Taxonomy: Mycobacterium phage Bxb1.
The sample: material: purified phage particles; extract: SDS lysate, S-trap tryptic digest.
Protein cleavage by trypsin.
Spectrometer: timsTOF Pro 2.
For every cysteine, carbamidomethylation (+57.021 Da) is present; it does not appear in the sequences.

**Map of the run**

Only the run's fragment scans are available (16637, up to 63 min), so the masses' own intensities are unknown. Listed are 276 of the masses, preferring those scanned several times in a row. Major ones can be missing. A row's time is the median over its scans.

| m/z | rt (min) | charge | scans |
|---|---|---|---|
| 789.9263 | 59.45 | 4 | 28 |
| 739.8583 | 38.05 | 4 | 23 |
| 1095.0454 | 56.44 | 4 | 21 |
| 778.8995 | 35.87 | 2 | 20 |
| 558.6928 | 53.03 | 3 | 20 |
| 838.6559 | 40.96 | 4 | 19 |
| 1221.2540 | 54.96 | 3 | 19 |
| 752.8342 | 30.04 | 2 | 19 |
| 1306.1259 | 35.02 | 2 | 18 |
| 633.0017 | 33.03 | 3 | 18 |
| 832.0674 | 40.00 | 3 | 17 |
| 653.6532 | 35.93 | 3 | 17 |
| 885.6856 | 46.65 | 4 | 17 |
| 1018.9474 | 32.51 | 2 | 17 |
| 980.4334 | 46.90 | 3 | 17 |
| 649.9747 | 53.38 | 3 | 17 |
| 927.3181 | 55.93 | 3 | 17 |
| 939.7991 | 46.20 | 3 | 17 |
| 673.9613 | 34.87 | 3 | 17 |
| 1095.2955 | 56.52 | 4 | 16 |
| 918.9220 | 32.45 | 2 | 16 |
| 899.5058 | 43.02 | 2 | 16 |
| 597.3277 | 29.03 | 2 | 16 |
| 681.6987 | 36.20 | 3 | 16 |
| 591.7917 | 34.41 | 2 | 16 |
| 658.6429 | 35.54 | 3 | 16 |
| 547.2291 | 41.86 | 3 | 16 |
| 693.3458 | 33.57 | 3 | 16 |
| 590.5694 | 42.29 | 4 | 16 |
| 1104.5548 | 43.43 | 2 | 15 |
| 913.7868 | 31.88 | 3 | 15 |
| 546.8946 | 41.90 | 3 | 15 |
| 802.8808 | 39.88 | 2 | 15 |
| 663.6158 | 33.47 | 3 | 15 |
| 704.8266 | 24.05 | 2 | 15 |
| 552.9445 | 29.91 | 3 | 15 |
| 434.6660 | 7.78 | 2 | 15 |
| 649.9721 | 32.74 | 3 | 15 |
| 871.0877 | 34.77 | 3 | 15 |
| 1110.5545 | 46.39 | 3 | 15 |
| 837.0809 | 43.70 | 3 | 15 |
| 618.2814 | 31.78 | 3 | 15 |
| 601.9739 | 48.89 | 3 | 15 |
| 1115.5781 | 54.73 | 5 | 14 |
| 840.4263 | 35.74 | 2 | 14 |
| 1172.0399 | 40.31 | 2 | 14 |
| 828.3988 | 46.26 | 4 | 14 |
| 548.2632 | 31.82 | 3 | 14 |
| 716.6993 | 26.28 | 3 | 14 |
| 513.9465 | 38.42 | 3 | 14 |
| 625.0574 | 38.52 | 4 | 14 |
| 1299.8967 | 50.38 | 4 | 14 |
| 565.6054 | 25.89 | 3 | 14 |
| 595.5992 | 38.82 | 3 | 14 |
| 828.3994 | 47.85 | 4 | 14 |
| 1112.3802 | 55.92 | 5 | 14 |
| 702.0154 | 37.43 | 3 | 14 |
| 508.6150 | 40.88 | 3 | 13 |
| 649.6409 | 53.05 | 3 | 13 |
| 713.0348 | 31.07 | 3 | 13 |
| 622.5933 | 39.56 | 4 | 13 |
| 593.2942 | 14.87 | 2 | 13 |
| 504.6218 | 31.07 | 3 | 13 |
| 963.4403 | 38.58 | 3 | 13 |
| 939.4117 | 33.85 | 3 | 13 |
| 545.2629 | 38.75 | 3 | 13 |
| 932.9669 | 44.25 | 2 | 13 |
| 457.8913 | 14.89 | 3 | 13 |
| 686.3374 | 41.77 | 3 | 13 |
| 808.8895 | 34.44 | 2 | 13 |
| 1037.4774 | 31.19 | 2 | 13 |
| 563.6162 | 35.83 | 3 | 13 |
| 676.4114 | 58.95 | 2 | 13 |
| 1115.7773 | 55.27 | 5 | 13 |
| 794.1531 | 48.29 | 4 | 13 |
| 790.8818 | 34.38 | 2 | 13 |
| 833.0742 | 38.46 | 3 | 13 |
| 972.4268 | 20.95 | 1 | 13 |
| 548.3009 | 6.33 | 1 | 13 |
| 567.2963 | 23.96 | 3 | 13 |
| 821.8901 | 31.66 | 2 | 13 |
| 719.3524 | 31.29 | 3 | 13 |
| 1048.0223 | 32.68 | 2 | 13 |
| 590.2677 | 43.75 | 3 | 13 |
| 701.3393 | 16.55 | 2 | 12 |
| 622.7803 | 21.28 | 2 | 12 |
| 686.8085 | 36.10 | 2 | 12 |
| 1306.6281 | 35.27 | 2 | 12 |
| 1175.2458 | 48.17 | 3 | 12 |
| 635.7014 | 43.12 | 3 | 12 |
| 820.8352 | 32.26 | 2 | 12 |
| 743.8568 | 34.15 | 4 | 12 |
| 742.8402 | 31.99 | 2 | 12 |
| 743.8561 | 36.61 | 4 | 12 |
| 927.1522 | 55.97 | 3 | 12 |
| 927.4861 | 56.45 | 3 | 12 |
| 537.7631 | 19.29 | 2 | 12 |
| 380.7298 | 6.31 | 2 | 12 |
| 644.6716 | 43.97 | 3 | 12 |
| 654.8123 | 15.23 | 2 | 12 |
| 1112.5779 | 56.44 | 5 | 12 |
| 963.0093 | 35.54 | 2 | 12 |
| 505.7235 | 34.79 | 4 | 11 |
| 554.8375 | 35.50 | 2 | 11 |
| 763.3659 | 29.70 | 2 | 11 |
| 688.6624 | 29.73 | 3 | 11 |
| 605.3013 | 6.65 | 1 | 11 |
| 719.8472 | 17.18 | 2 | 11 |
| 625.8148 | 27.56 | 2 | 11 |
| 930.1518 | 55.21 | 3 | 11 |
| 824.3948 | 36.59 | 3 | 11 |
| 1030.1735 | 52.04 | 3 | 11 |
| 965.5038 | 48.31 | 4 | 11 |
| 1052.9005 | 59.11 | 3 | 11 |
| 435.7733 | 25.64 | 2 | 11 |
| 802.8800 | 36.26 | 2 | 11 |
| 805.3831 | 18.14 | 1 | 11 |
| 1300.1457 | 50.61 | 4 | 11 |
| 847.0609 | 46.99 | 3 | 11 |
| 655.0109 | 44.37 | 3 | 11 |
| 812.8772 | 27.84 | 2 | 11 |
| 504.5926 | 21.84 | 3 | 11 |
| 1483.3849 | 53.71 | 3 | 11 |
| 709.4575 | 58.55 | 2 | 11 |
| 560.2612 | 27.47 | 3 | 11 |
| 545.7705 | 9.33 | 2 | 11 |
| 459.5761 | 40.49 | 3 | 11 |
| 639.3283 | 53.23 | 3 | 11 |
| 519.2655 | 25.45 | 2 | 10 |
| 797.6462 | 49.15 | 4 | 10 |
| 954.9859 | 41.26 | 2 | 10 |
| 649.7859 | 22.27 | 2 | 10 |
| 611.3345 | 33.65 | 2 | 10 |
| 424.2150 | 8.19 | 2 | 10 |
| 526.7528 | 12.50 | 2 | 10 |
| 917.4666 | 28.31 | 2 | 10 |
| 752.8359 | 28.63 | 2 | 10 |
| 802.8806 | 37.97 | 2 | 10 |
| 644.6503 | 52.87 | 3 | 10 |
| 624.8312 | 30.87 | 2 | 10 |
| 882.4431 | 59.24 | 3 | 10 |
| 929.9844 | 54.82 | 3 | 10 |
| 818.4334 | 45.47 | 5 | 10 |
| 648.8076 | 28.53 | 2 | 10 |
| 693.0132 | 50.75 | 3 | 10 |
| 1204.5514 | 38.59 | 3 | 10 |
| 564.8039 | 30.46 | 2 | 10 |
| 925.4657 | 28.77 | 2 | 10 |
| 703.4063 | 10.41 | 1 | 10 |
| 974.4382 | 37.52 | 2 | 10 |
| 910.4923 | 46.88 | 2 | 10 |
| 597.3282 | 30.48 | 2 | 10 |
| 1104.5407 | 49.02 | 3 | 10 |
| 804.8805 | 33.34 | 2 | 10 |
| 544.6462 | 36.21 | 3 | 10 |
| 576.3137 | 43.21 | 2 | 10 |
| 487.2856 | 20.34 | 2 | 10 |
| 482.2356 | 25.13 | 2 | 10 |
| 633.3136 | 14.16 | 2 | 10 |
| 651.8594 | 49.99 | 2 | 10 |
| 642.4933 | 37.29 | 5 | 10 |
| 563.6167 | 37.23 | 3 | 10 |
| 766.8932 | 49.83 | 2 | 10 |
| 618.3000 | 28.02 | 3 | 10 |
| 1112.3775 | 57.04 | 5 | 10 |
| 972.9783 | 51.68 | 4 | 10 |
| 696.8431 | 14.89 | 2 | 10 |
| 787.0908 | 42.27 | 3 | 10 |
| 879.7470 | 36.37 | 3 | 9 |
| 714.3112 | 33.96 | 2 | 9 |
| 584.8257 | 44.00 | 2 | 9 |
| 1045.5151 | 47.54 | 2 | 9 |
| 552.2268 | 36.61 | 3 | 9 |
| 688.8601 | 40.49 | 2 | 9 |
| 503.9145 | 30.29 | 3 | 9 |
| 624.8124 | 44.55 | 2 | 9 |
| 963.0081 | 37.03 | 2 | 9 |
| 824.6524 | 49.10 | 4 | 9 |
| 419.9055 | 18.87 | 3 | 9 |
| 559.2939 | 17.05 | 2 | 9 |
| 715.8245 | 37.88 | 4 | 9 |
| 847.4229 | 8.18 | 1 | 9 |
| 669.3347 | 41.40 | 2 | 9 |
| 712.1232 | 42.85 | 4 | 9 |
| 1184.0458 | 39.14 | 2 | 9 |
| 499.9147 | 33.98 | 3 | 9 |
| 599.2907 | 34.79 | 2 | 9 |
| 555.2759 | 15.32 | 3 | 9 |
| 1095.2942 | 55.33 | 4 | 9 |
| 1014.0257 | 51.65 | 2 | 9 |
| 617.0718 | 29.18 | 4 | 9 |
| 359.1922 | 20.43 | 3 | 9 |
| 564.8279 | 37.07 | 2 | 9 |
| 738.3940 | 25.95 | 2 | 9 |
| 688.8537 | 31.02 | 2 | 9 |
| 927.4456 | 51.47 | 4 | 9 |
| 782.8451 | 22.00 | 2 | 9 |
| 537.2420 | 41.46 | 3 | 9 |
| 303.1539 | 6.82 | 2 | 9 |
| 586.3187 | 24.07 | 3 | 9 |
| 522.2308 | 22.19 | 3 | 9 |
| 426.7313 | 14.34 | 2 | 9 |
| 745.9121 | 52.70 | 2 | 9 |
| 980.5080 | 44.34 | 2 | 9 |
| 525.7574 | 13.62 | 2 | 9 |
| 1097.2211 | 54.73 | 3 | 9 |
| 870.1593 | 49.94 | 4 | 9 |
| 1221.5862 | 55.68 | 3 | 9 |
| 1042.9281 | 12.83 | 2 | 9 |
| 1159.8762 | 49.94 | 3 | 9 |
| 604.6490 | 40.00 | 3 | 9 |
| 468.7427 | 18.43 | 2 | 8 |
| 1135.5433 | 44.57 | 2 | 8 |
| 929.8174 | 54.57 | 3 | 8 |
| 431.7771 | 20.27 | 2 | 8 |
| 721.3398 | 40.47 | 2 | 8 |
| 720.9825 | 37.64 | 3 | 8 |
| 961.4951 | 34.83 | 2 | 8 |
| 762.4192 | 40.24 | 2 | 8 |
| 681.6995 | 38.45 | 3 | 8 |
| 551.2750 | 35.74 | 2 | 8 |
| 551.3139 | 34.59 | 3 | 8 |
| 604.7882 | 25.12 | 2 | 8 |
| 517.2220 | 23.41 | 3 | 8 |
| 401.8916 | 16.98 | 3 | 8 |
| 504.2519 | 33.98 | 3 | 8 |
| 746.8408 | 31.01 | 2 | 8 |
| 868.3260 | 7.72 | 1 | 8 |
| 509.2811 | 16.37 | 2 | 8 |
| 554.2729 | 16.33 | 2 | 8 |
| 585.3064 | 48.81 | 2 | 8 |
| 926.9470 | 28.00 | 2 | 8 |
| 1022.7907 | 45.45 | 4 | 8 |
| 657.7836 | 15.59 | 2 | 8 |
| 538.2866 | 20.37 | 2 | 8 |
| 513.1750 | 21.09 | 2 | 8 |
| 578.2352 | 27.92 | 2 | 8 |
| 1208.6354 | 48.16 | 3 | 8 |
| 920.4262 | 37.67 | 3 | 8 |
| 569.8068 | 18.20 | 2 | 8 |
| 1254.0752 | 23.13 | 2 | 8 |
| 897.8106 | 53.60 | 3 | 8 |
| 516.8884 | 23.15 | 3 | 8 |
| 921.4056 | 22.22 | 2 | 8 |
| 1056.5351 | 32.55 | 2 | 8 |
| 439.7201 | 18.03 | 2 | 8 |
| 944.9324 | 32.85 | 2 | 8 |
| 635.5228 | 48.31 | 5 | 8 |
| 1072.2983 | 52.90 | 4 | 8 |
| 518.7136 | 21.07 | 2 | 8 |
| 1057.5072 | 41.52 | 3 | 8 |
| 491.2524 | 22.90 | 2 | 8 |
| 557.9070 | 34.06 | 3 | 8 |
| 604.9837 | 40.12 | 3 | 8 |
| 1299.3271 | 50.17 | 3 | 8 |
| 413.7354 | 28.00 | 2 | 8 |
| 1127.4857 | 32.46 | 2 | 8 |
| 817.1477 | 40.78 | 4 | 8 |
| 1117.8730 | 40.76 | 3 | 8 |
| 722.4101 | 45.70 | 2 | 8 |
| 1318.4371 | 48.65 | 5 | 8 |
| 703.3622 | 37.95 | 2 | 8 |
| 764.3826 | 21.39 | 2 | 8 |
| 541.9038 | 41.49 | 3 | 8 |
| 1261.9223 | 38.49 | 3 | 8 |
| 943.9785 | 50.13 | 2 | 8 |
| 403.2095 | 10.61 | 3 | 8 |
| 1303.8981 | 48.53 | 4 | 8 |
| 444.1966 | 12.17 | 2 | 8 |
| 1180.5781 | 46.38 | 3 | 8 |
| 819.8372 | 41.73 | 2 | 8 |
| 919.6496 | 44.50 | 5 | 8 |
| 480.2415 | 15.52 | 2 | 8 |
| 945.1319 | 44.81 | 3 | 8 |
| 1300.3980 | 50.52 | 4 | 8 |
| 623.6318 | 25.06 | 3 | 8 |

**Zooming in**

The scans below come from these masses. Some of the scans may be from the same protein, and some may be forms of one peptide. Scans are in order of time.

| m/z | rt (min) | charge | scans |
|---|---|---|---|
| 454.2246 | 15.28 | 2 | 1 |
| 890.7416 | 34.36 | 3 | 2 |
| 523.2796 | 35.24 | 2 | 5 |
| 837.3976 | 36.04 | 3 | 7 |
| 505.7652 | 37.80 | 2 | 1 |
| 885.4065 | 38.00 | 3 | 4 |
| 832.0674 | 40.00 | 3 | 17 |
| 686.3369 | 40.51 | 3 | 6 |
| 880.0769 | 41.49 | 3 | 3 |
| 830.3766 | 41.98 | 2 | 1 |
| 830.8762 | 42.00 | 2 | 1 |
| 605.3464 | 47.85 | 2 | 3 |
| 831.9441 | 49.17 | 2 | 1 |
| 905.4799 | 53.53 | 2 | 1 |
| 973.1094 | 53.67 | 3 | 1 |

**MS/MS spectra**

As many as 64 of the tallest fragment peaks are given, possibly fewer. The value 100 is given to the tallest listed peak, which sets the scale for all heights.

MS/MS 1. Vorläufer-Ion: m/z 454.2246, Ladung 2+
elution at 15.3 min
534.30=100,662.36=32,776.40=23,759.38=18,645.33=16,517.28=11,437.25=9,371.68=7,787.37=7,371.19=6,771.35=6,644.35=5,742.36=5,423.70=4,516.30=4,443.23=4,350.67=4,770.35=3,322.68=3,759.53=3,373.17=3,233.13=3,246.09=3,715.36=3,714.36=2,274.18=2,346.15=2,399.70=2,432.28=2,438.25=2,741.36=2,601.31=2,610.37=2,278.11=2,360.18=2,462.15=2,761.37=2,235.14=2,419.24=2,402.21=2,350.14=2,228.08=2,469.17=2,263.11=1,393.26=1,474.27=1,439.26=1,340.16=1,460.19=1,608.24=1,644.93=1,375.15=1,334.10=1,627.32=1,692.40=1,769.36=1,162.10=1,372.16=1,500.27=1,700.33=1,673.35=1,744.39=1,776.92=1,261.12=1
Peak annotations:
y4: 534.30
y5: 662.36
y6: 776.40
y6-NH3: 759.38
y5-NH3: 645.33
y4-NH3: 517.28
y3: 437.25
internal-PY-CO: 233.13
b2: 246.09
y2: 274.18
a3: 346.15
y3-H2O: 419.24
b2-H2O: 228.08
internal-NQP: 340.16
internal-PY: 261.12
Suggested sequence: MNQPYVR (99%)
Source protein: Minor tail protein (30, Q9B091)

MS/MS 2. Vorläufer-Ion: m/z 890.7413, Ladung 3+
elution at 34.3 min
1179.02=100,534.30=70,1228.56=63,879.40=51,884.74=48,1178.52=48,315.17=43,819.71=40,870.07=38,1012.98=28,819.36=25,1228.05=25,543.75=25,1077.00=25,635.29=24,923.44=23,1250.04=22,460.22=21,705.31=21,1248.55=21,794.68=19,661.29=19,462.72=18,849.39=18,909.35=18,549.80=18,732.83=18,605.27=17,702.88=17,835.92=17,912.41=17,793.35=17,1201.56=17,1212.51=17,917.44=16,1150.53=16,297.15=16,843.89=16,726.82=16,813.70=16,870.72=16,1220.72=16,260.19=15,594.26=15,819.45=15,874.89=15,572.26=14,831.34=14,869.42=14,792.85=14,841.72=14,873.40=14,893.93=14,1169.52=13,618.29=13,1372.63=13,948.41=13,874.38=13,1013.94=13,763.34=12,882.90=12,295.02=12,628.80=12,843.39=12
Peak annotations:
y19++ 13C: 1179.02
y4: 534.30
y20++ 13C: 1228.56
prec-H2O+++: 884.74
y19++: 1178.52
b3: 315.17
y20++: 1228.05
y8++: 543.75
y7: 923.44
b21++: 1248.55
b14++ 13C: 793.35
b3-H2O: 297.15
y13++ 13C: 843.89
b13-H2O++: 726.82
b15++ 13C: 874.89
b8-NH3: 831.34
b14++: 792.85
y19-H2O++: 1169.52
b15++: 874.38
y13++: 843.39
Suggested sequence: NTVGM[+15.9949]ESLHWPTTNYM[+15.9949]NQPYVR (90%)
Source protein: Minor tail protein (30, Q9B091)

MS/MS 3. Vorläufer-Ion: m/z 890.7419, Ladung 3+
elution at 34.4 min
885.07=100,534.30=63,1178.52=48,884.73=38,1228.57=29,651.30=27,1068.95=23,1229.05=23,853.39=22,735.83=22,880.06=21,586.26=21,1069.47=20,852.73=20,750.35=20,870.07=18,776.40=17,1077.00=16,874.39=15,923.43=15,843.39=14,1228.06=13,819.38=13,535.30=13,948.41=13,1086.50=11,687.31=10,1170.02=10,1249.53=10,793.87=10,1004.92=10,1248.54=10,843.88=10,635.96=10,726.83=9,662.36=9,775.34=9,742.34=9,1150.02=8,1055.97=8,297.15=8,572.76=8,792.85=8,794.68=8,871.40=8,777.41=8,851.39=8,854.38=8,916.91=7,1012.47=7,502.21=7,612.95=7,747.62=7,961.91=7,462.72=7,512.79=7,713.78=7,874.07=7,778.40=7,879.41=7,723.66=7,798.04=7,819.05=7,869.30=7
Same precursor as scan 2 and at about the same time. Recurring here: scan 2's b14++, b15++, b21++, y4, y7, y13++, y19++ and y20++.
Peak annotations:
prec-NH3+++: 885.07
y4: 534.30
y19++: 1178.52
prec-H2O+++: 884.73
y20++ 13C: 1228.57
y10++: 651.30
b18++: 1068.95
b13++: 735.83
b10++: 586.26
y8-NH3: 1069.47
y21+++: 852.73
y12++: 750.35
y6: 776.40
b15++: 874.39
y7: 923.43
y13++: 843.39
y20++: 1228.06
y20+++ 13C: 819.38
y8: 1086.50
y19-NH3++: 1170.02
b17++: 1004.92
b21++: 1248.54
b13-H2O++: 726.83
y5: 662.36
y18++: 1150.02
b3-H2O: 297.15
b14++: 792.85
y20+++: 819.05
Suggested sequence: NTVGM[+15.9949]ESLHWPTTNYM[+15.9949]NQPYVR (95%)
Source protein: Minor tail protein (30, Q9B091)

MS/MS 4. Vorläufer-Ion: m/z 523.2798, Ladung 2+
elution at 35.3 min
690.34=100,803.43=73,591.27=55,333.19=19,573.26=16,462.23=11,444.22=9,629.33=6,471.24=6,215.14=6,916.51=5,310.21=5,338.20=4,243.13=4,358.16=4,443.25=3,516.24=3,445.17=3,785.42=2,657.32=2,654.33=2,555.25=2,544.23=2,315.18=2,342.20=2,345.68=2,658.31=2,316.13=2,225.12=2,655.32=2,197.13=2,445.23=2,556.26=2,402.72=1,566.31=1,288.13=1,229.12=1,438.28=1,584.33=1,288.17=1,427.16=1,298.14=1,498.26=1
Peak annotations:
y5: 690.34
y6: 803.43
y4: 591.27
y2: 333.19
y4-H2O: 573.26
y3: 462.23
y3-H2O: 444.22
internal-IVEE: 471.24
a2: 215.14
y7: 916.51
b3-H2O: 338.20
b2: 243.13
internal-VEE: 358.16
internal-EEW: 445.17
y6-H2O: 785.42
y2-H2O: 315.18
internal-IVE: 342.20
y5++: 345.68
internal-EW: 316.13
b2-H2O: 225.12
b5-H2O: 566.31
internal-EW-CO: 288.13
internal-VE: 229.12
b5: 584.33
internal-EEW-H2O: 427.16
Suggested sequence: ELIVEEWK (99%)
Source protein: Minor tail protein (30, Q9B091)

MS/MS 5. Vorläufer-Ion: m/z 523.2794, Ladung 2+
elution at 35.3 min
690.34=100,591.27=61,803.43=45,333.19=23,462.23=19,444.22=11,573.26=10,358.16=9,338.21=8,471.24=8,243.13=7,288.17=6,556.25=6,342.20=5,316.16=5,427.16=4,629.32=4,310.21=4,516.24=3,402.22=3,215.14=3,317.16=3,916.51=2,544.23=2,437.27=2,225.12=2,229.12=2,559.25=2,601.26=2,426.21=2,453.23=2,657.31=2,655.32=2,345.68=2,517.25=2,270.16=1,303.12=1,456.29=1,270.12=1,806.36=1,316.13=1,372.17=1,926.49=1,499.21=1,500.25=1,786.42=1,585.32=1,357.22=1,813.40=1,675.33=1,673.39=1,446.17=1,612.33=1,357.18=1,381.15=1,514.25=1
The same precursor as scan 4 and at about the same time. Recurring here: scan 4's b2, y2, y3, y4, y5, y5++, y6 and y7.
Peak annotations:
y5: 690.34
y4: 591.27
y6: 803.43
y2: 333.19
y3: 462.23
y3-H2O: 444.22
y4-H2O: 573.26
internal-VEE: 358.16
b3-H2O: 338.21
internal-IVEE: 471.24
b2: 243.13
internal-IVE: 342.20
y2-NH3: 316.16
y6++: 402.22
a2: 215.14
y7: 916.51
b4-H2O: 437.27
b2-H2O: 225.12
internal-VE: 229.12
y5++: 345.68
internal-EW: 316.13
Suggested sequence: ELIVEEWK (99%)
Source protein: Minor tail protein (30, Q9B091)

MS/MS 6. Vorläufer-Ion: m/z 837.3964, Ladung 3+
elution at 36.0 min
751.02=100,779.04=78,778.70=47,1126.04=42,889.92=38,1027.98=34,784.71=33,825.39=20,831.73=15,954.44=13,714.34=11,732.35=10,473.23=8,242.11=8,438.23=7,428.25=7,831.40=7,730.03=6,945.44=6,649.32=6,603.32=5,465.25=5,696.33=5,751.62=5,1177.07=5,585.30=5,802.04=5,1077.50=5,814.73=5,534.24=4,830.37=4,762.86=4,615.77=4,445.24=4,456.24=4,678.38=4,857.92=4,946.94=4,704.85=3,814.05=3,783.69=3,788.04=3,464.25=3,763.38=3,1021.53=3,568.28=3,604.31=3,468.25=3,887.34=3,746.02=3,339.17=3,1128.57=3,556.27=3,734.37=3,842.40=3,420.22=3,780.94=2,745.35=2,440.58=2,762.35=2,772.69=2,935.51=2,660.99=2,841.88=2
Peak annotations:
y21+++: 751.02
y21++: 1126.04
y17++: 889.92
y19++: 1027.98
y22+++: 784.71
prec-NH3+++: 831.73
y18++: 954.44
b7-H2O: 714.34
b7: 732.35
internal-PVFE: 473.23
b3-H2O: 242.11
b5-H2O: 438.23
a5: 428.25
prec-H2O+++: 831.40
y18-H2O++: 945.44
b6: 603.32
y13-NH3++: 696.33
b6-H2O: 585.30
y20++: 1077.50
y14++ 13C: 762.86
internal-TPVF: 445.24
b5: 456.24
y6: 678.38
y17-CH4SO++: 857.92
y13++: 704.85
y4: 464.25
y10: 1021.53
b4-H2O: 339.17
y14++: 762.35
Suggested sequence: ASTPVFEPGTDSHYSNAATLLM[+15.9949]GK (90%)
Source protein: Minor tail protein (30, Q9B091)

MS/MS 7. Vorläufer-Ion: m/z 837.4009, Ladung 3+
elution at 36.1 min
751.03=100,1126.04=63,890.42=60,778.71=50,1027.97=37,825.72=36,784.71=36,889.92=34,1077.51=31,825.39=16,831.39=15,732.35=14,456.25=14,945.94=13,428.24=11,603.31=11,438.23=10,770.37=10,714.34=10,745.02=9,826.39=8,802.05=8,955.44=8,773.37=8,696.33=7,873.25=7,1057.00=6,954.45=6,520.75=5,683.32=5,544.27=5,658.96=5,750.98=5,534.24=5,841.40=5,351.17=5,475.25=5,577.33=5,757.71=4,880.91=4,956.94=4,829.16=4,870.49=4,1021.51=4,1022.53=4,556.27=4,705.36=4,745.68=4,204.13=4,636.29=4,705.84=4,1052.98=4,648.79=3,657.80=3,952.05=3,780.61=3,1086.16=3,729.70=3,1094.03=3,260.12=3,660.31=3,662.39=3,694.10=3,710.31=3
Same precursor as scan 6 and at about the same time. Shared peaks include scan 6's b7, y17++, y18++, y19++, y20++, y21++, y21+++ and y22+++.
Peak annotations:
y21+++: 751.03
y21++: 1126.04
y17++ 13C: 890.42
y19++: 1027.97
y22+++: 784.71
y17++: 889.92
y20++: 1077.51
prec-H2O+++: 831.39
b7: 732.35
b5: 456.25
y18-NH3++: 945.94
b6: 603.31
b5-H2O: 438.23
b7-H2O: 714.34
y13-NH3++: 696.33
y18++: 954.45
y16++: 841.40
y3: 351.17
internal-TLLM[+15.9949]: 475.25
y5: 577.33
y17-H2O++: 880.91
y9-CH4SO: 870.49
y2: 204.13
y21-CH4SO++: 1094.03
b3: 260.12
Suggested sequence: ASTPVFEPGTDSHYSNAATLLM[+15.9949]GK (90%)
Source protein: Minor tail protein (30, Q9B091)

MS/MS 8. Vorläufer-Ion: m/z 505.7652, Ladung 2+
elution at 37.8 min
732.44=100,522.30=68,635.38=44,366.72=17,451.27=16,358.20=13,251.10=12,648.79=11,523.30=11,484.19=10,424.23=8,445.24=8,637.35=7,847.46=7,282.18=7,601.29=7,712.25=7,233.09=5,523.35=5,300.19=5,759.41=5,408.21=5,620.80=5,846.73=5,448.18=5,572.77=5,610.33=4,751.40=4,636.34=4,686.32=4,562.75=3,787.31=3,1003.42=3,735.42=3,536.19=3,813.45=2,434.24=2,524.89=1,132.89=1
Peak annotations:
y6: 732.44
y4: 522.30
y5: 635.38
y6++: 366.72
y3: 451.27
a2: 251.10
y7++: 424.23
internal-PLAY: 445.24
y7: 847.46
internal-PLA: 282.18
y3-NH3: 434.24
Suggested sequence: YDPLAYIR (99%)
Source protein: Minor tail protein (30, Q9B091)

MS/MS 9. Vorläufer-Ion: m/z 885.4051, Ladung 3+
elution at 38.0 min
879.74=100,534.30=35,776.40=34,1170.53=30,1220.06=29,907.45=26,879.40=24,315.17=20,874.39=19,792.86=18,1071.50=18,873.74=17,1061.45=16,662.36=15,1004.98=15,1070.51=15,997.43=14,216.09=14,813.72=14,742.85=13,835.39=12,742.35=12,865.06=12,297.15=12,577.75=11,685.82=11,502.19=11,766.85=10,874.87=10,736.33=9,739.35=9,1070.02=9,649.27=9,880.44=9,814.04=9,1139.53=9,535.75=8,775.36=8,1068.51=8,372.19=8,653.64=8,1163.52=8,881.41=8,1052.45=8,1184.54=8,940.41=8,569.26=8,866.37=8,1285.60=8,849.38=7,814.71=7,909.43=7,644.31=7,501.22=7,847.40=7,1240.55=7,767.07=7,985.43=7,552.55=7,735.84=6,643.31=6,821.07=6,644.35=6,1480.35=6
Against scan 2, this peptide measures about 16.01 Da lighter. Recurring here: scan 2's b3, b14++, b15++ and y4. Shifted by that mass, divided by the ion's charge: scan 2's b21++ to 1240.55, y7 to 907.45, y8++ to 535.75, y13++ to 835.39, y19++ to 1170.53.
Peak annotations:
prec-NH3+++: 879.74
y4: 534.30
y6: 776.40
y19++: 1170.53
y20++: 1220.06
y7: 907.45
prec-H2O+++: 879.40
b3: 315.17
b15++: 874.39
b14++: 792.86
y8 13C: 1071.50
y5: 662.36
y8: 1070.51
b2: 216.09
y12++ 13C: 742.85
y13++: 835.39
y12++: 742.35
b10-NH3++: 577.75
b5-NH3: 502.19
y8++: 535.75
y17++: 1068.51
b4: 372.19
b18-NH3++: 1052.45
y9: 1184.54
y10: 1285.60
b5-H2O: 501.22
b21++: 1240.55
b9: 985.43
b13++: 735.84
y10++: 643.31
Suggested sequence: NTVGM[+15.9949]ESLHWPTTNYMNQPYVR (99%)
Source protein: Minor tail protein (30, Q9B091)

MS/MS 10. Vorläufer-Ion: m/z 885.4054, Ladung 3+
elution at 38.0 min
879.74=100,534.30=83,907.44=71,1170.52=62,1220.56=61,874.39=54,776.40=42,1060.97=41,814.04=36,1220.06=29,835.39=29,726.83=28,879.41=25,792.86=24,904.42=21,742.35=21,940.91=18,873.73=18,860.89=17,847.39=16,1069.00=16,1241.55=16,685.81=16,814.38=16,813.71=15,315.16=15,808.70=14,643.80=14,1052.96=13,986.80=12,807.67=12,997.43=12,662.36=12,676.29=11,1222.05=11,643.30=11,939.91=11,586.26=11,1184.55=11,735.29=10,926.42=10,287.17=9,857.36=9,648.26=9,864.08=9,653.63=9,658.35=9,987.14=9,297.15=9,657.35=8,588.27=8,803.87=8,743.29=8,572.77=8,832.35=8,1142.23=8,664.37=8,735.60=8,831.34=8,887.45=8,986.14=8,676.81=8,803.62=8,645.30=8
The same precursor as scan 9 and at about the same time. The peaks in common include that scan's y6, y7, y9, y10++, y12++, y13++, y19++ and y20++.
Peak annotations:
prec-NH3+++: 879.74
y4: 534.30
y7: 907.44
y19++: 1170.52
y20++ 13C: 1220.56
b15++: 874.39
y6: 776.40
b18++: 1060.97
y20+++ 13C: 814.04
y20++: 1220.06
y13++: 835.39
b13-H2O++: 726.83
prec-H2O+++: 879.41
b14++: 792.86
y12++: 742.35
y21+++: 847.39
y20+++: 813.71
b3: 315.16
y10++ 13C: 643.80
y5: 662.36
b12-H2O++: 676.29
y10++: 643.30
b16++: 939.91
b10++: 586.26
y9: 1184.55
b7: 735.29
a3: 287.17
b6: 648.26
b3-H2O: 297.15
b8-NH3 13C: 832.35
b8-NH3: 831.34
b12-NH3++: 676.81
Suggested sequence: NTVGM[+15.9949]ESLHWPTTNYMNQPYVR (99%)
Source protein: Minor tail protein (30, Q9B091)

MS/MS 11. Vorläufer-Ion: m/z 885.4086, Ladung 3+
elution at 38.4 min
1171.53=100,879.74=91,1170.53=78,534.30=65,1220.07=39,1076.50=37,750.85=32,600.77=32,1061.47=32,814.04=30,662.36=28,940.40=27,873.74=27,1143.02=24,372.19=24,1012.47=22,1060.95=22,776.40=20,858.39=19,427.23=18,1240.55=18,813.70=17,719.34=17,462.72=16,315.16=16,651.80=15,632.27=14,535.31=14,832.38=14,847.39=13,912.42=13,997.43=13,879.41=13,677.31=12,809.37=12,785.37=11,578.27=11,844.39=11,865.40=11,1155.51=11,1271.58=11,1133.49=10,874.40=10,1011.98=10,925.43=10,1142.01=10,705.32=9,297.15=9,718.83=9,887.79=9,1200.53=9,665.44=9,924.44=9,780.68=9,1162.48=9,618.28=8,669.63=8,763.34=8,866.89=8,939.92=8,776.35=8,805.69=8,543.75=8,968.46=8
Same precursor as scan 10 and at about the same time. A modification may sit on another residue here, which would move the fragments between the two sites. Recurring here: scan 10's b18++, y4, y5, y6, y19++, y20++, y20+++ and y21+++.
Peak annotations:
prec-NH3+++: 879.74
y19++: 1170.53
y4: 534.30
y20++: 1220.07
y17++: 1076.50
y9++: 600.77
y20+++ 13C: 814.04
y5: 662.36
b4: 372.19
b18++: 1060.95
y6: 776.40
b21++: 1240.55
y20+++: 813.70
b13-NH3++: 719.34
b3: 315.16
b6: 632.27
b8: 832.38
y21+++: 847.39
prec-H2O+++: 879.41
b12++: 677.31
b10++: 578.27
b10: 1155.51
y18-NH3++: 1133.49
y16++: 1011.98
y18++: 1142.01
b3-H2O: 297.15
b13-H2O++: 718.83
y9: 1200.53
y19+++: 780.68
b11-NH3++: 618.28
b16++: 939.92
b14-NH3++: 776.35
y8++: 543.75
y15++: 968.46
Suggested sequence: NTVGMESLHWPTTNYM[+15.9949]NQPYVR (99%)
Source protein: Minor tail protein (30, Q9B091)

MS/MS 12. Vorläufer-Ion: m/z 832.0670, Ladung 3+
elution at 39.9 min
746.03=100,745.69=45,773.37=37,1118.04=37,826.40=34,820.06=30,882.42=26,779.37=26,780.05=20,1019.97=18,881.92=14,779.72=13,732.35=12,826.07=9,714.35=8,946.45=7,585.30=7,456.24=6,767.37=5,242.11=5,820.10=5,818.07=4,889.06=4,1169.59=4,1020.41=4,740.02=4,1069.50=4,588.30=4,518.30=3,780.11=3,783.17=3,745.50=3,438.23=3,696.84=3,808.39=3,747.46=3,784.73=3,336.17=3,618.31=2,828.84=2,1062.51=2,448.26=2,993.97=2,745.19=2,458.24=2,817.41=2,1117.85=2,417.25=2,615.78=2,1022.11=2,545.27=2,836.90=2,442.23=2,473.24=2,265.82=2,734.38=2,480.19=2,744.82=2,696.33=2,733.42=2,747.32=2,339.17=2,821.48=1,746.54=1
Relative to scan 6, the neutral mass is about 15.99 Da lighter. Shared peaks include scan 6's b5 and b7. Shifted by that mass, divided by the ion's charge: that scan's y4 to 448.26, y17++ to 881.92, y18++ to 946.45, y19++ to 1019.97, y20++ to 1069.50.
Peak annotations:
y21+++ 13C: 746.03
y21+++: 745.69
y21++: 1118.04
prec-NH3+++: 826.40
y17++ 13C: 882.42
y22+++: 779.37
y19++: 1019.97
y17++: 881.92
b7: 732.35
prec-H2O+++: 826.07
b7-H2O: 714.35
y18++: 946.45
b6-H2O: 585.30
b5: 456.24
y20++: 1069.50
b5-H2O: 438.23
y13++: 696.84
y23+++: 808.39
y4: 448.26
internal-PVFE: 473.24
y7: 733.42
b4-H2O: 339.17
Suggested sequence: ASTPVFEPGTDSHYSNAATLLMGK (90%)
Source protein: Minor tail protein (30, Q9B091)

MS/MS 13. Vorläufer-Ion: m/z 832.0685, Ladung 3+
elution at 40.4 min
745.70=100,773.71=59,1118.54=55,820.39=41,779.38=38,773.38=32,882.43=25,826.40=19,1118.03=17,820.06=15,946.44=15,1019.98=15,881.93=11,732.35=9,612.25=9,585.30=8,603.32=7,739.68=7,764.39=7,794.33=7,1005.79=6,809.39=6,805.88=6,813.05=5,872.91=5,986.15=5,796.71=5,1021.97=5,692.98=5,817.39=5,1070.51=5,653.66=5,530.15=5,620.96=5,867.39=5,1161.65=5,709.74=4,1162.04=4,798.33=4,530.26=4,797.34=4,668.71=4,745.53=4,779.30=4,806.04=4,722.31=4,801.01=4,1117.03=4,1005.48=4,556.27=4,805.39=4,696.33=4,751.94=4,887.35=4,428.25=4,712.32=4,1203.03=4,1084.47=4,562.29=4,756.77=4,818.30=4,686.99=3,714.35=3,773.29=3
The same precursor as scan 12 and at about the same time. Recurring here: that scan's b7, y17++, y18++, y19++, y21++, y21+++ and y22+++.
Peak annotations:
y21+++: 745.70
y22+++: 779.38
prec-NH3+++: 826.40
y21++: 1118.03
y18++: 946.44
y19++: 1019.98
y17++: 881.93
b7: 732.35
b6-H2O: 585.30
b6: 603.32
y17-H2O++: 872.91
b7-H2O: 714.35
Suggested sequence: ASTPVFEPGTDSHYSNAATLLMGK (60%); or none of these (40%)
Source protein: Minor tail protein (30, Q9B091), if the peptide is right

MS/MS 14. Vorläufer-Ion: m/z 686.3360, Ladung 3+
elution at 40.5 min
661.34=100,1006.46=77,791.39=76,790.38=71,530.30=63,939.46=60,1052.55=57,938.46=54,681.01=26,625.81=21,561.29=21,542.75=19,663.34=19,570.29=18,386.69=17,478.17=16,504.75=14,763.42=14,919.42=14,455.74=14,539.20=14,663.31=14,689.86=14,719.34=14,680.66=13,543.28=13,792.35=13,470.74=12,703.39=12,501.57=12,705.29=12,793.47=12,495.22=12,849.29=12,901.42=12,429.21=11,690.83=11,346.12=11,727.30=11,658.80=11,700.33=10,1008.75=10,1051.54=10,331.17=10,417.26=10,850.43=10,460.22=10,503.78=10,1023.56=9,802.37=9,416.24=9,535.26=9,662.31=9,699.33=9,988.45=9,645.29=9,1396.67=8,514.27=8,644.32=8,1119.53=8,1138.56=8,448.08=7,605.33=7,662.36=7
Peak annotations:
y5: 661.34
y8: 1006.46
b7: 791.39
y6: 790.38
y4: 530.30
b8 13C: 939.46
b8: 938.46
b10-NH3++: 561.29
y6-H2O++: 386.69
y7: 919.42
prec-NH3+++: 680.66
y8-NH3++: 495.22
y7-H2O: 901.42
b9: 1051.54
y5++: 331.17
y7++: 460.22
y8-H2O: 988.45
b12: 1396.67
y5-NH3: 644.32
y9: 1119.53
b10: 1138.56
b5: 605.33
b6: 662.36
Suggested sequence: KALYEGEFLSEEMNQLR (99%)
Source protein: Minor tail protein (30, Q9B091)

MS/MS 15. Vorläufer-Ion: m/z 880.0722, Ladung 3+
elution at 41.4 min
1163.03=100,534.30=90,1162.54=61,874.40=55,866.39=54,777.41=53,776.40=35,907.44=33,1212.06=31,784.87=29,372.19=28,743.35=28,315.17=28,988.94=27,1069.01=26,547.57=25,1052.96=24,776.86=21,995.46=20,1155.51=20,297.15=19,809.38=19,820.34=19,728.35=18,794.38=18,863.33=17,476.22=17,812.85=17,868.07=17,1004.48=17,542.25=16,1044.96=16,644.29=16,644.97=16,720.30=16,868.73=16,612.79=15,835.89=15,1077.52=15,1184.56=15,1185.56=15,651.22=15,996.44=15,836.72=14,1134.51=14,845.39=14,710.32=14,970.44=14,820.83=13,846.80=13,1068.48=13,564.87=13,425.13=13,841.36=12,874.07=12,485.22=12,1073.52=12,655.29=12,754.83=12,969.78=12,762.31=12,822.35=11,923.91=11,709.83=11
Compared with scan 9, this peptide measures about 16.00 Da lighter. Shared peaks include that scan's b3, b4, y4, y6, y7, y9 and y17++. Shifted by that mass, divided by the ion's charge: scan 9's b14++ to 784.87, b15++ to 866.39, y19++ to 1162.54, y20++ to 1212.06.
Peak annotations:
y19++ 13C: 1163.03
y4: 534.30
y19++: 1162.54
prec-NH3+++: 874.40
b15++: 866.39
y6: 776.40
y7: 907.44
y20++: 1212.06
b14++: 784.87
b4: 372.19
b3: 315.17
b17++: 988.94
b18++: 1052.96
y16-NH3++: 995.46
b10: 1155.51
b3-H2O: 297.15
b9-H2O++: 476.22
y9: 1184.56
y9 13C: 1185.56
y17++: 1068.48
prec-H2O+++: 874.07
b5-H2O: 485.22
Suggested sequence: NTVGMESLHWPTTNYMNQPYVR (99%)
Source protein: Minor tail protein (30, Q9B091)

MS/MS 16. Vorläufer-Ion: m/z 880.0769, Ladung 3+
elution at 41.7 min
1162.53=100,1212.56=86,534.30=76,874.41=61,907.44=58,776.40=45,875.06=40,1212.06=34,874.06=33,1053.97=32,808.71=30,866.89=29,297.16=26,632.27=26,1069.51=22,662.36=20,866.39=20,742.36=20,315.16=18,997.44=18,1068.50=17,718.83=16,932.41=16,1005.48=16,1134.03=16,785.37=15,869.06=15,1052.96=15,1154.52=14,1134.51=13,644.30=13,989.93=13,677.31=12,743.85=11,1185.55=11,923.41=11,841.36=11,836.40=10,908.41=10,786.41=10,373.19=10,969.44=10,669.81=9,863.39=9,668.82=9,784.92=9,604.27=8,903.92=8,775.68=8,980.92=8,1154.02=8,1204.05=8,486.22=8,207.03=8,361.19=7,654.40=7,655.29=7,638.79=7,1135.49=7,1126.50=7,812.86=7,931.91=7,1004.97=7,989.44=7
Same precursor as scan 15 and at about the same time. Shared peaks include that scan's b15++, b18++, y4, y6, y7, y17++, y19++ and y20++.
Peak annotations:
y19++: 1162.53
y20++ 13C: 1212.56
y4: 534.30
prec-NH3+++: 874.41
y7: 907.44
y6: 776.40
y20++: 1212.06
prec-H2O+++: 874.06
b15++ 13C: 866.89
b3-H2O: 297.16
b6: 632.27
y5: 662.36
b15++: 866.39
y12++: 742.36
b3: 315.16
y17++: 1068.50
b13-H2O++: 718.83
y18++: 1134.03
b18++: 1052.96
y19-NH3++ 13C: 1154.52
b12++: 677.31
b16-NH3++: 923.41
b9: 969.44
y14++: 903.92
y19-NH3++: 1154.02
b16++: 931.91
Suggested sequence: NTVGMESLHWPTTNYMNQPYVR (99%)
Source protein: Minor tail protein (30, Q9B091)

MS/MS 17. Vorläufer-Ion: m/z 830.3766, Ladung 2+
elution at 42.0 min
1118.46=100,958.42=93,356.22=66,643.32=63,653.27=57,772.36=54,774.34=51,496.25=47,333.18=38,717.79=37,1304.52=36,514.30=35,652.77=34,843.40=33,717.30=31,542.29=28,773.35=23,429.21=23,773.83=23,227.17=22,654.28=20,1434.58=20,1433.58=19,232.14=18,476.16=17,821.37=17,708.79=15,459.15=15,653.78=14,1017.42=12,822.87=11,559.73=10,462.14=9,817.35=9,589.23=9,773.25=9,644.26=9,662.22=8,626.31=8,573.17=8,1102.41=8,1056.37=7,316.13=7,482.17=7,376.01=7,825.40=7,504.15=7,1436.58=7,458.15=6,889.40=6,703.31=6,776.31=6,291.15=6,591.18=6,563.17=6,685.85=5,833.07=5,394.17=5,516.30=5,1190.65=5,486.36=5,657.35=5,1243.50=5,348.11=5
Peak annotations:
y9: 1118.46
y8: 958.42
b3: 356.22
y5: 643.32
y6: 772.36
y4: 496.25
y3: 333.18
y11++ 13C: 717.79
y10: 1304.52
a4: 514.30
y10++: 652.77
y7: 843.40
y11++: 717.30
b4: 542.29
internal-LEW: 429.21
y12++: 773.83
b2: 227.17
y11 13C: 1434.58
y11: 1433.58
y2: 232.14
internal-EWC: 476.16
prec-H2O++: 821.37
y11-NH3++: 708.79
b8: 1017.42
y9++: 559.73
internal-WCD: 462.14
b6: 817.35
y10-NH3++: 644.26
internal-EW: 316.13
y7-H2O: 825.40
internal-EWC-H2O: 458.15
internal-EWCD: 591.18
Suggested sequence: ILEWCDAEFYTGR (99%)
Source protein: Minor tail protein (30, Q9B091)

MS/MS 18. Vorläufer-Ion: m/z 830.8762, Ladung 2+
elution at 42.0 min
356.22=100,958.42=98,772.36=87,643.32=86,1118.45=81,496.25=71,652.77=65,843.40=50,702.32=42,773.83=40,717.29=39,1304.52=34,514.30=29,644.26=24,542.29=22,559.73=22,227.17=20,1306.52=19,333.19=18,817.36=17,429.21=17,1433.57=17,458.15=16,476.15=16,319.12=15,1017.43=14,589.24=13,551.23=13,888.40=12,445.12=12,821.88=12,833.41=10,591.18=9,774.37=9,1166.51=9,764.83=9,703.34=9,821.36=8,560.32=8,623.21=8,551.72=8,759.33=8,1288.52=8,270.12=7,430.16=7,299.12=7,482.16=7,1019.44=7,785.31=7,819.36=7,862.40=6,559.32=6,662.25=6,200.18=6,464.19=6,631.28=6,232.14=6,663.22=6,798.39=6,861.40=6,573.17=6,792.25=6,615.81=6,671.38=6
Peak annotations:
b3: 356.22
y8: 958.42
y6: 772.36
y5: 643.32
y9: 1118.45
y4: 496.25
y10++: 652.77
y7: 843.40
b5: 702.32
y12++: 773.83
y11++: 717.29
y10: 1304.52
a4: 514.30
y10-NH3++: 644.26
b4: 542.29
y9++: 559.73
b2: 227.17
y3: 333.19
b6: 817.36
internal-LEW: 429.21
y11: 1433.57
b8: 1017.43
internal-LEWC: 589.24
b7: 888.40
internal-EWCD: 591.18
y12-H2O++: 764.83
prec-H2O++: 821.36
y2: 232.14
Suggested sequence: ILEWCDAEFYTGR picked at isotope +1 (99%)
Source protein: Minor tail protein (30, Q9B091)

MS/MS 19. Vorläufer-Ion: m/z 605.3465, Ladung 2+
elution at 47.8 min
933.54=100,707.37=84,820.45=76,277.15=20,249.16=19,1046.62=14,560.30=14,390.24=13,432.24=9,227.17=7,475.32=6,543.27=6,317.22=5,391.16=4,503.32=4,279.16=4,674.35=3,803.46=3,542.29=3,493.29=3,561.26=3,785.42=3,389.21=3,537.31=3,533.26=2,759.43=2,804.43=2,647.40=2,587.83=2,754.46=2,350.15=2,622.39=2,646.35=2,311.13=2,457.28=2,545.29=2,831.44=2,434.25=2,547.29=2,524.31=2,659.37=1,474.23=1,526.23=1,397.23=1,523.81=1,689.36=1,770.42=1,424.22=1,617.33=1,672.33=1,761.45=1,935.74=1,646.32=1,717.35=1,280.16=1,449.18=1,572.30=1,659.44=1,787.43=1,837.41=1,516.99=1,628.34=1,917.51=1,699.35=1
Peak annotations:
y8: 933.54
y6: 707.37
y7: 820.45
b2: 277.15
a2: 249.16
y9: 1046.62
y5: 560.30
b3: 390.24
y4: 432.24
a4: 475.32
y5-NH3: 543.27
y3: 317.22
internal-FQD: 391.16
b4: 503.32
y5-H2O: 542.29
y9++ 13C: 524.31
y9++: 523.81
y6-H2O: 689.36
Suggested sequence: YLLLFQDGLK (99%)
Source protein: Minor tail protein (30, Q9B091)

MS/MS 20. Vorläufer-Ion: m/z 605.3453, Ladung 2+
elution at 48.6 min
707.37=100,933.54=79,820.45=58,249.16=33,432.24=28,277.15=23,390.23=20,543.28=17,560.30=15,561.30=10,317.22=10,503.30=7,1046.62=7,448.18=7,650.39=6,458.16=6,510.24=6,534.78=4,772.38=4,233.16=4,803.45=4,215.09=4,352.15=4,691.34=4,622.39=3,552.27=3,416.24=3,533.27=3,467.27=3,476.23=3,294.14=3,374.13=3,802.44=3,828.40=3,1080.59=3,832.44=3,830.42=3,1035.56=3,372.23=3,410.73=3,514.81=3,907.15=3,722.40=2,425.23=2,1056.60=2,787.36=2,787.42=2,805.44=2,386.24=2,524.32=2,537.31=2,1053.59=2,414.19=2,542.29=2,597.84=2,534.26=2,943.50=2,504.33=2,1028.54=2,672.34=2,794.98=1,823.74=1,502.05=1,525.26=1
The same precursor as scan 19. The peaks in common include that scan's b3, y3, y4, y5, y6, y7, y8 and y9.
Peak annotations:
y6: 707.37
y8: 933.54
y7: 820.45
a2: 249.16
y4: 432.24
b2: 277.15
b3: 390.23
y5-NH3: 543.28
y5: 560.30
y3: 317.22
y9: 1046.62
internal-FQDG: 448.18
b5: 650.39
a5: 622.39
y8++: 467.27
y7-H2O: 802.44
b3-H2O: 372.23
y7++: 410.73
y9-H2O++: 514.81
y5-H2O: 542.29
Suggested sequence: YLLLFQDGLK (99%)
Source protein: Minor tail protein (30, Q9B091)

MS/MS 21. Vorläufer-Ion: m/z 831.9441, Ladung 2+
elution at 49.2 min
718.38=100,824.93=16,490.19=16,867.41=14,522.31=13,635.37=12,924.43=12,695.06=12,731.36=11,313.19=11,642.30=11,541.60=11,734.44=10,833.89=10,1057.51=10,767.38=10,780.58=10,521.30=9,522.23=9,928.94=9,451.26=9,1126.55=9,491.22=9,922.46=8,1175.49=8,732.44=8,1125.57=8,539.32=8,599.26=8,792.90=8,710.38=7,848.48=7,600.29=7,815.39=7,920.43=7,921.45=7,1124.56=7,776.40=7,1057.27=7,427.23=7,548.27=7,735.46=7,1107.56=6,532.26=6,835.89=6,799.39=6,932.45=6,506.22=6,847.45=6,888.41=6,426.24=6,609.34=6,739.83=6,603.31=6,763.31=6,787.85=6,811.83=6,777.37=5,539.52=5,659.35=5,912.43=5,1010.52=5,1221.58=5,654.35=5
Compared with scan 8, this peptide measures about 652.36 Da heavier. The peaks in common include that scan's y3, y4, y5, y6 and y7.
Peak annotations:
y12++: 718.38
internal-NYDP: 490.19
y4: 522.31
y5: 635.37
b5-H2O: 521.30
y3: 451.26
y6: 732.44
y9 13C: 1125.57
b5: 539.32
y9: 1124.56
y9-NH3: 1107.56
b7-NH3: 799.39
internal-LNYD: 506.22
y7: 847.45
b4: 426.24
y8: 1010.52
Suggested sequence: LNPTLNYDPLAYIR (99%)
Source protein: Minor tail protein (30, Q9B091)

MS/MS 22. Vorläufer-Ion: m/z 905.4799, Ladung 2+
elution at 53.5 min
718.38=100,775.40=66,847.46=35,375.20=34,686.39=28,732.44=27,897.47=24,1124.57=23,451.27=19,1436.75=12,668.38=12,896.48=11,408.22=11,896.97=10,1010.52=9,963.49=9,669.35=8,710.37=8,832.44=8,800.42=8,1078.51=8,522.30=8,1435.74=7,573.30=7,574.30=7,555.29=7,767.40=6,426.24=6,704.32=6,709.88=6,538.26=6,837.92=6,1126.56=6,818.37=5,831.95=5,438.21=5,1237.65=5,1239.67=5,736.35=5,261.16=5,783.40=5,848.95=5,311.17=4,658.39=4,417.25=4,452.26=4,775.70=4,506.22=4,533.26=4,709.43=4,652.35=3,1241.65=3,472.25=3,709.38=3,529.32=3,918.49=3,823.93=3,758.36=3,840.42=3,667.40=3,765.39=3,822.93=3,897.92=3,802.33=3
Relative to scan 21, this peptide measures about 147.07 Da heavier. Shared peaks include that scan's y3, y4, y6, y7, y8, y9 and y12++. Shifted by that mass: that scan's b4 to 573.30 (b5 here), b5 to 686.39 (b6 here).
Peak annotations:
y12++: 718.38
y13++: 775.40
y7: 847.46
b3: 375.20
b6: 686.39
y6: 732.44
y9: 1124.57
y3: 451.27
y12 13C: 1436.75
b6-H2O: 668.38
prec-H2O++: 896.48
prec-NH3++: 896.97
y8: 1010.52
b8: 963.49
b6-NH3: 669.35
y14++ 13C: 832.44
b7: 800.42
b9: 1078.51
y4: 522.30
y12: 1435.74
b5: 573.30
b5-H2O: 555.29
internal-LNPT: 426.24
internal-PTLNYD: 704.32
y12-NH3++: 709.88
y14++: 831.95
y10: 1237.65
b2: 261.16
b7-NH3: 783.40
a6: 658.39
internal-LNYD: 506.22
b4: 472.25
y12-H2O++: 709.38
y14-H2O++: 822.93
Suggested sequence: FLNPTLNYDPLAYIR (99%)
Source protein: Minor tail protein (30, Q9B091)

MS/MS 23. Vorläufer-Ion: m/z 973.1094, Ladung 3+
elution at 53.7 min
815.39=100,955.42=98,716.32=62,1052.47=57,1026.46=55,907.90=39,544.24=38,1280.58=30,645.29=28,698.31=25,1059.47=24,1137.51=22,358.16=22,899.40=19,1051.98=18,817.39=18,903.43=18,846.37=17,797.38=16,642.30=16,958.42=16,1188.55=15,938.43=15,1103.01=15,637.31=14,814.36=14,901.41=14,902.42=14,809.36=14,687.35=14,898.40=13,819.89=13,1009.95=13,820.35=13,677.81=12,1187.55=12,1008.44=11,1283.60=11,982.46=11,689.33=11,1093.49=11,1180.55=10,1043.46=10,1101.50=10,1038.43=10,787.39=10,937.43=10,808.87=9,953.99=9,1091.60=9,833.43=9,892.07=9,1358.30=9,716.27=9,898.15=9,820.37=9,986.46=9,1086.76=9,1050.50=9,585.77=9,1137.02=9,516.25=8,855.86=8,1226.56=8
Peak annotations:
b7: 815.39
y8: 955.42
b6: 716.32
y9: 1026.46
b4: 544.24
y24++: 1280.58
b5: 645.29
b6-H2O: 698.31
y22++ 13C: 1137.51
b3: 358.16
y20++: 1051.98
b7-H2O: 797.38
y12++: 642.30
y5: 637.31
y16++: 814.36
b8: 902.42
y7: 898.40
y13++: 677.81
y23++: 1187.55
y19++: 1008.44
y12: 1283.60
y20-NH3++: 1043.46
y21++: 1101.50
a7: 787.39
y22++: 1137.02
y11: 1226.56
Suggested sequence: DLEWTAVSTTWSDAAGSLAGNM[+15.9949]EDFVK (99%)
Source protein: Minor tail protein (30, Q9B091)

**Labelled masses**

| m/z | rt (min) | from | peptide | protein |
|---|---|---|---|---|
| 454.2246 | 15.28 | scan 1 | MNQPYVR | Minor tail protein (Q9B091) |
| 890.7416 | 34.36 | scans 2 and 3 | NTVGM[+15.9949]ESLHWPTTNYM[+15.9949]NQPYVR | Minor tail protein (Q9B091) |
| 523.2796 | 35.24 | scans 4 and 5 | ELIVEEWK | Minor tail protein (Q9B091) |
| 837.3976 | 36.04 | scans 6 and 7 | ASTPVFEPGTDSHYSNAATLLM[+15.9949]GK | Minor tail protein (Q9B091) |
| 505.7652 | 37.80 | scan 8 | YDPLAYIR | Minor tail protein (Q9B091) |
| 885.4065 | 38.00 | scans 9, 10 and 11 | NTVGMESLHWPTTNYM[+15.9949]NQPYVR | Minor tail protein (Q9B091) |
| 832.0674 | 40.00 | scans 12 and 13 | ASTPVFEPGTDSHYSNAATLLMGK | Minor tail protein (Q9B091) |
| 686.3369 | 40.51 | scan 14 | KALYEGEFLSEEMNQLR | Minor tail protein (Q9B091) |
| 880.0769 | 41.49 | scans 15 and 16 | NTVGMESLHWPTTNYMNQPYVR | Minor tail protein (Q9B091) |
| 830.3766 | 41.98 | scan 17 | ILEWCDAEFYTGR | Minor tail protein (Q9B091) |
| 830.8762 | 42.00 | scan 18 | ILEWCDAEFYTGR picked at isotope +1 | Minor tail protein (Q9B091) |
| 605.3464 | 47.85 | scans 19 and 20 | YLLLFQDGLK | Minor tail protein (Q9B091) |
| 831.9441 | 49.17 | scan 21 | LNPTLNYDPLAYIR | Minor tail protein (Q9B091) |
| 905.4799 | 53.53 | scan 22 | FLNPTLNYDPLAYIR | Minor tail protein (Q9B091) |
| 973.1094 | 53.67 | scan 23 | DLEWTAVSTTWSDAAGSLAGNM[+15.9949]EDFVK | Minor tail protein (Q9B091) |

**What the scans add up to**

- Scans 1, 2, 3, 4, 5, 6, 7, 8, 9, 10, 11, 12, 14, 15, 16, 17, 18, 19, 20, 21, 22 and 23: 11 peptides of Minor tail protein (30, Q9B091). These scans cover residues 182-191, 205-256, 260-289, 321-347 and 350-366 of its 496 residues. Scan 13 may belong here too.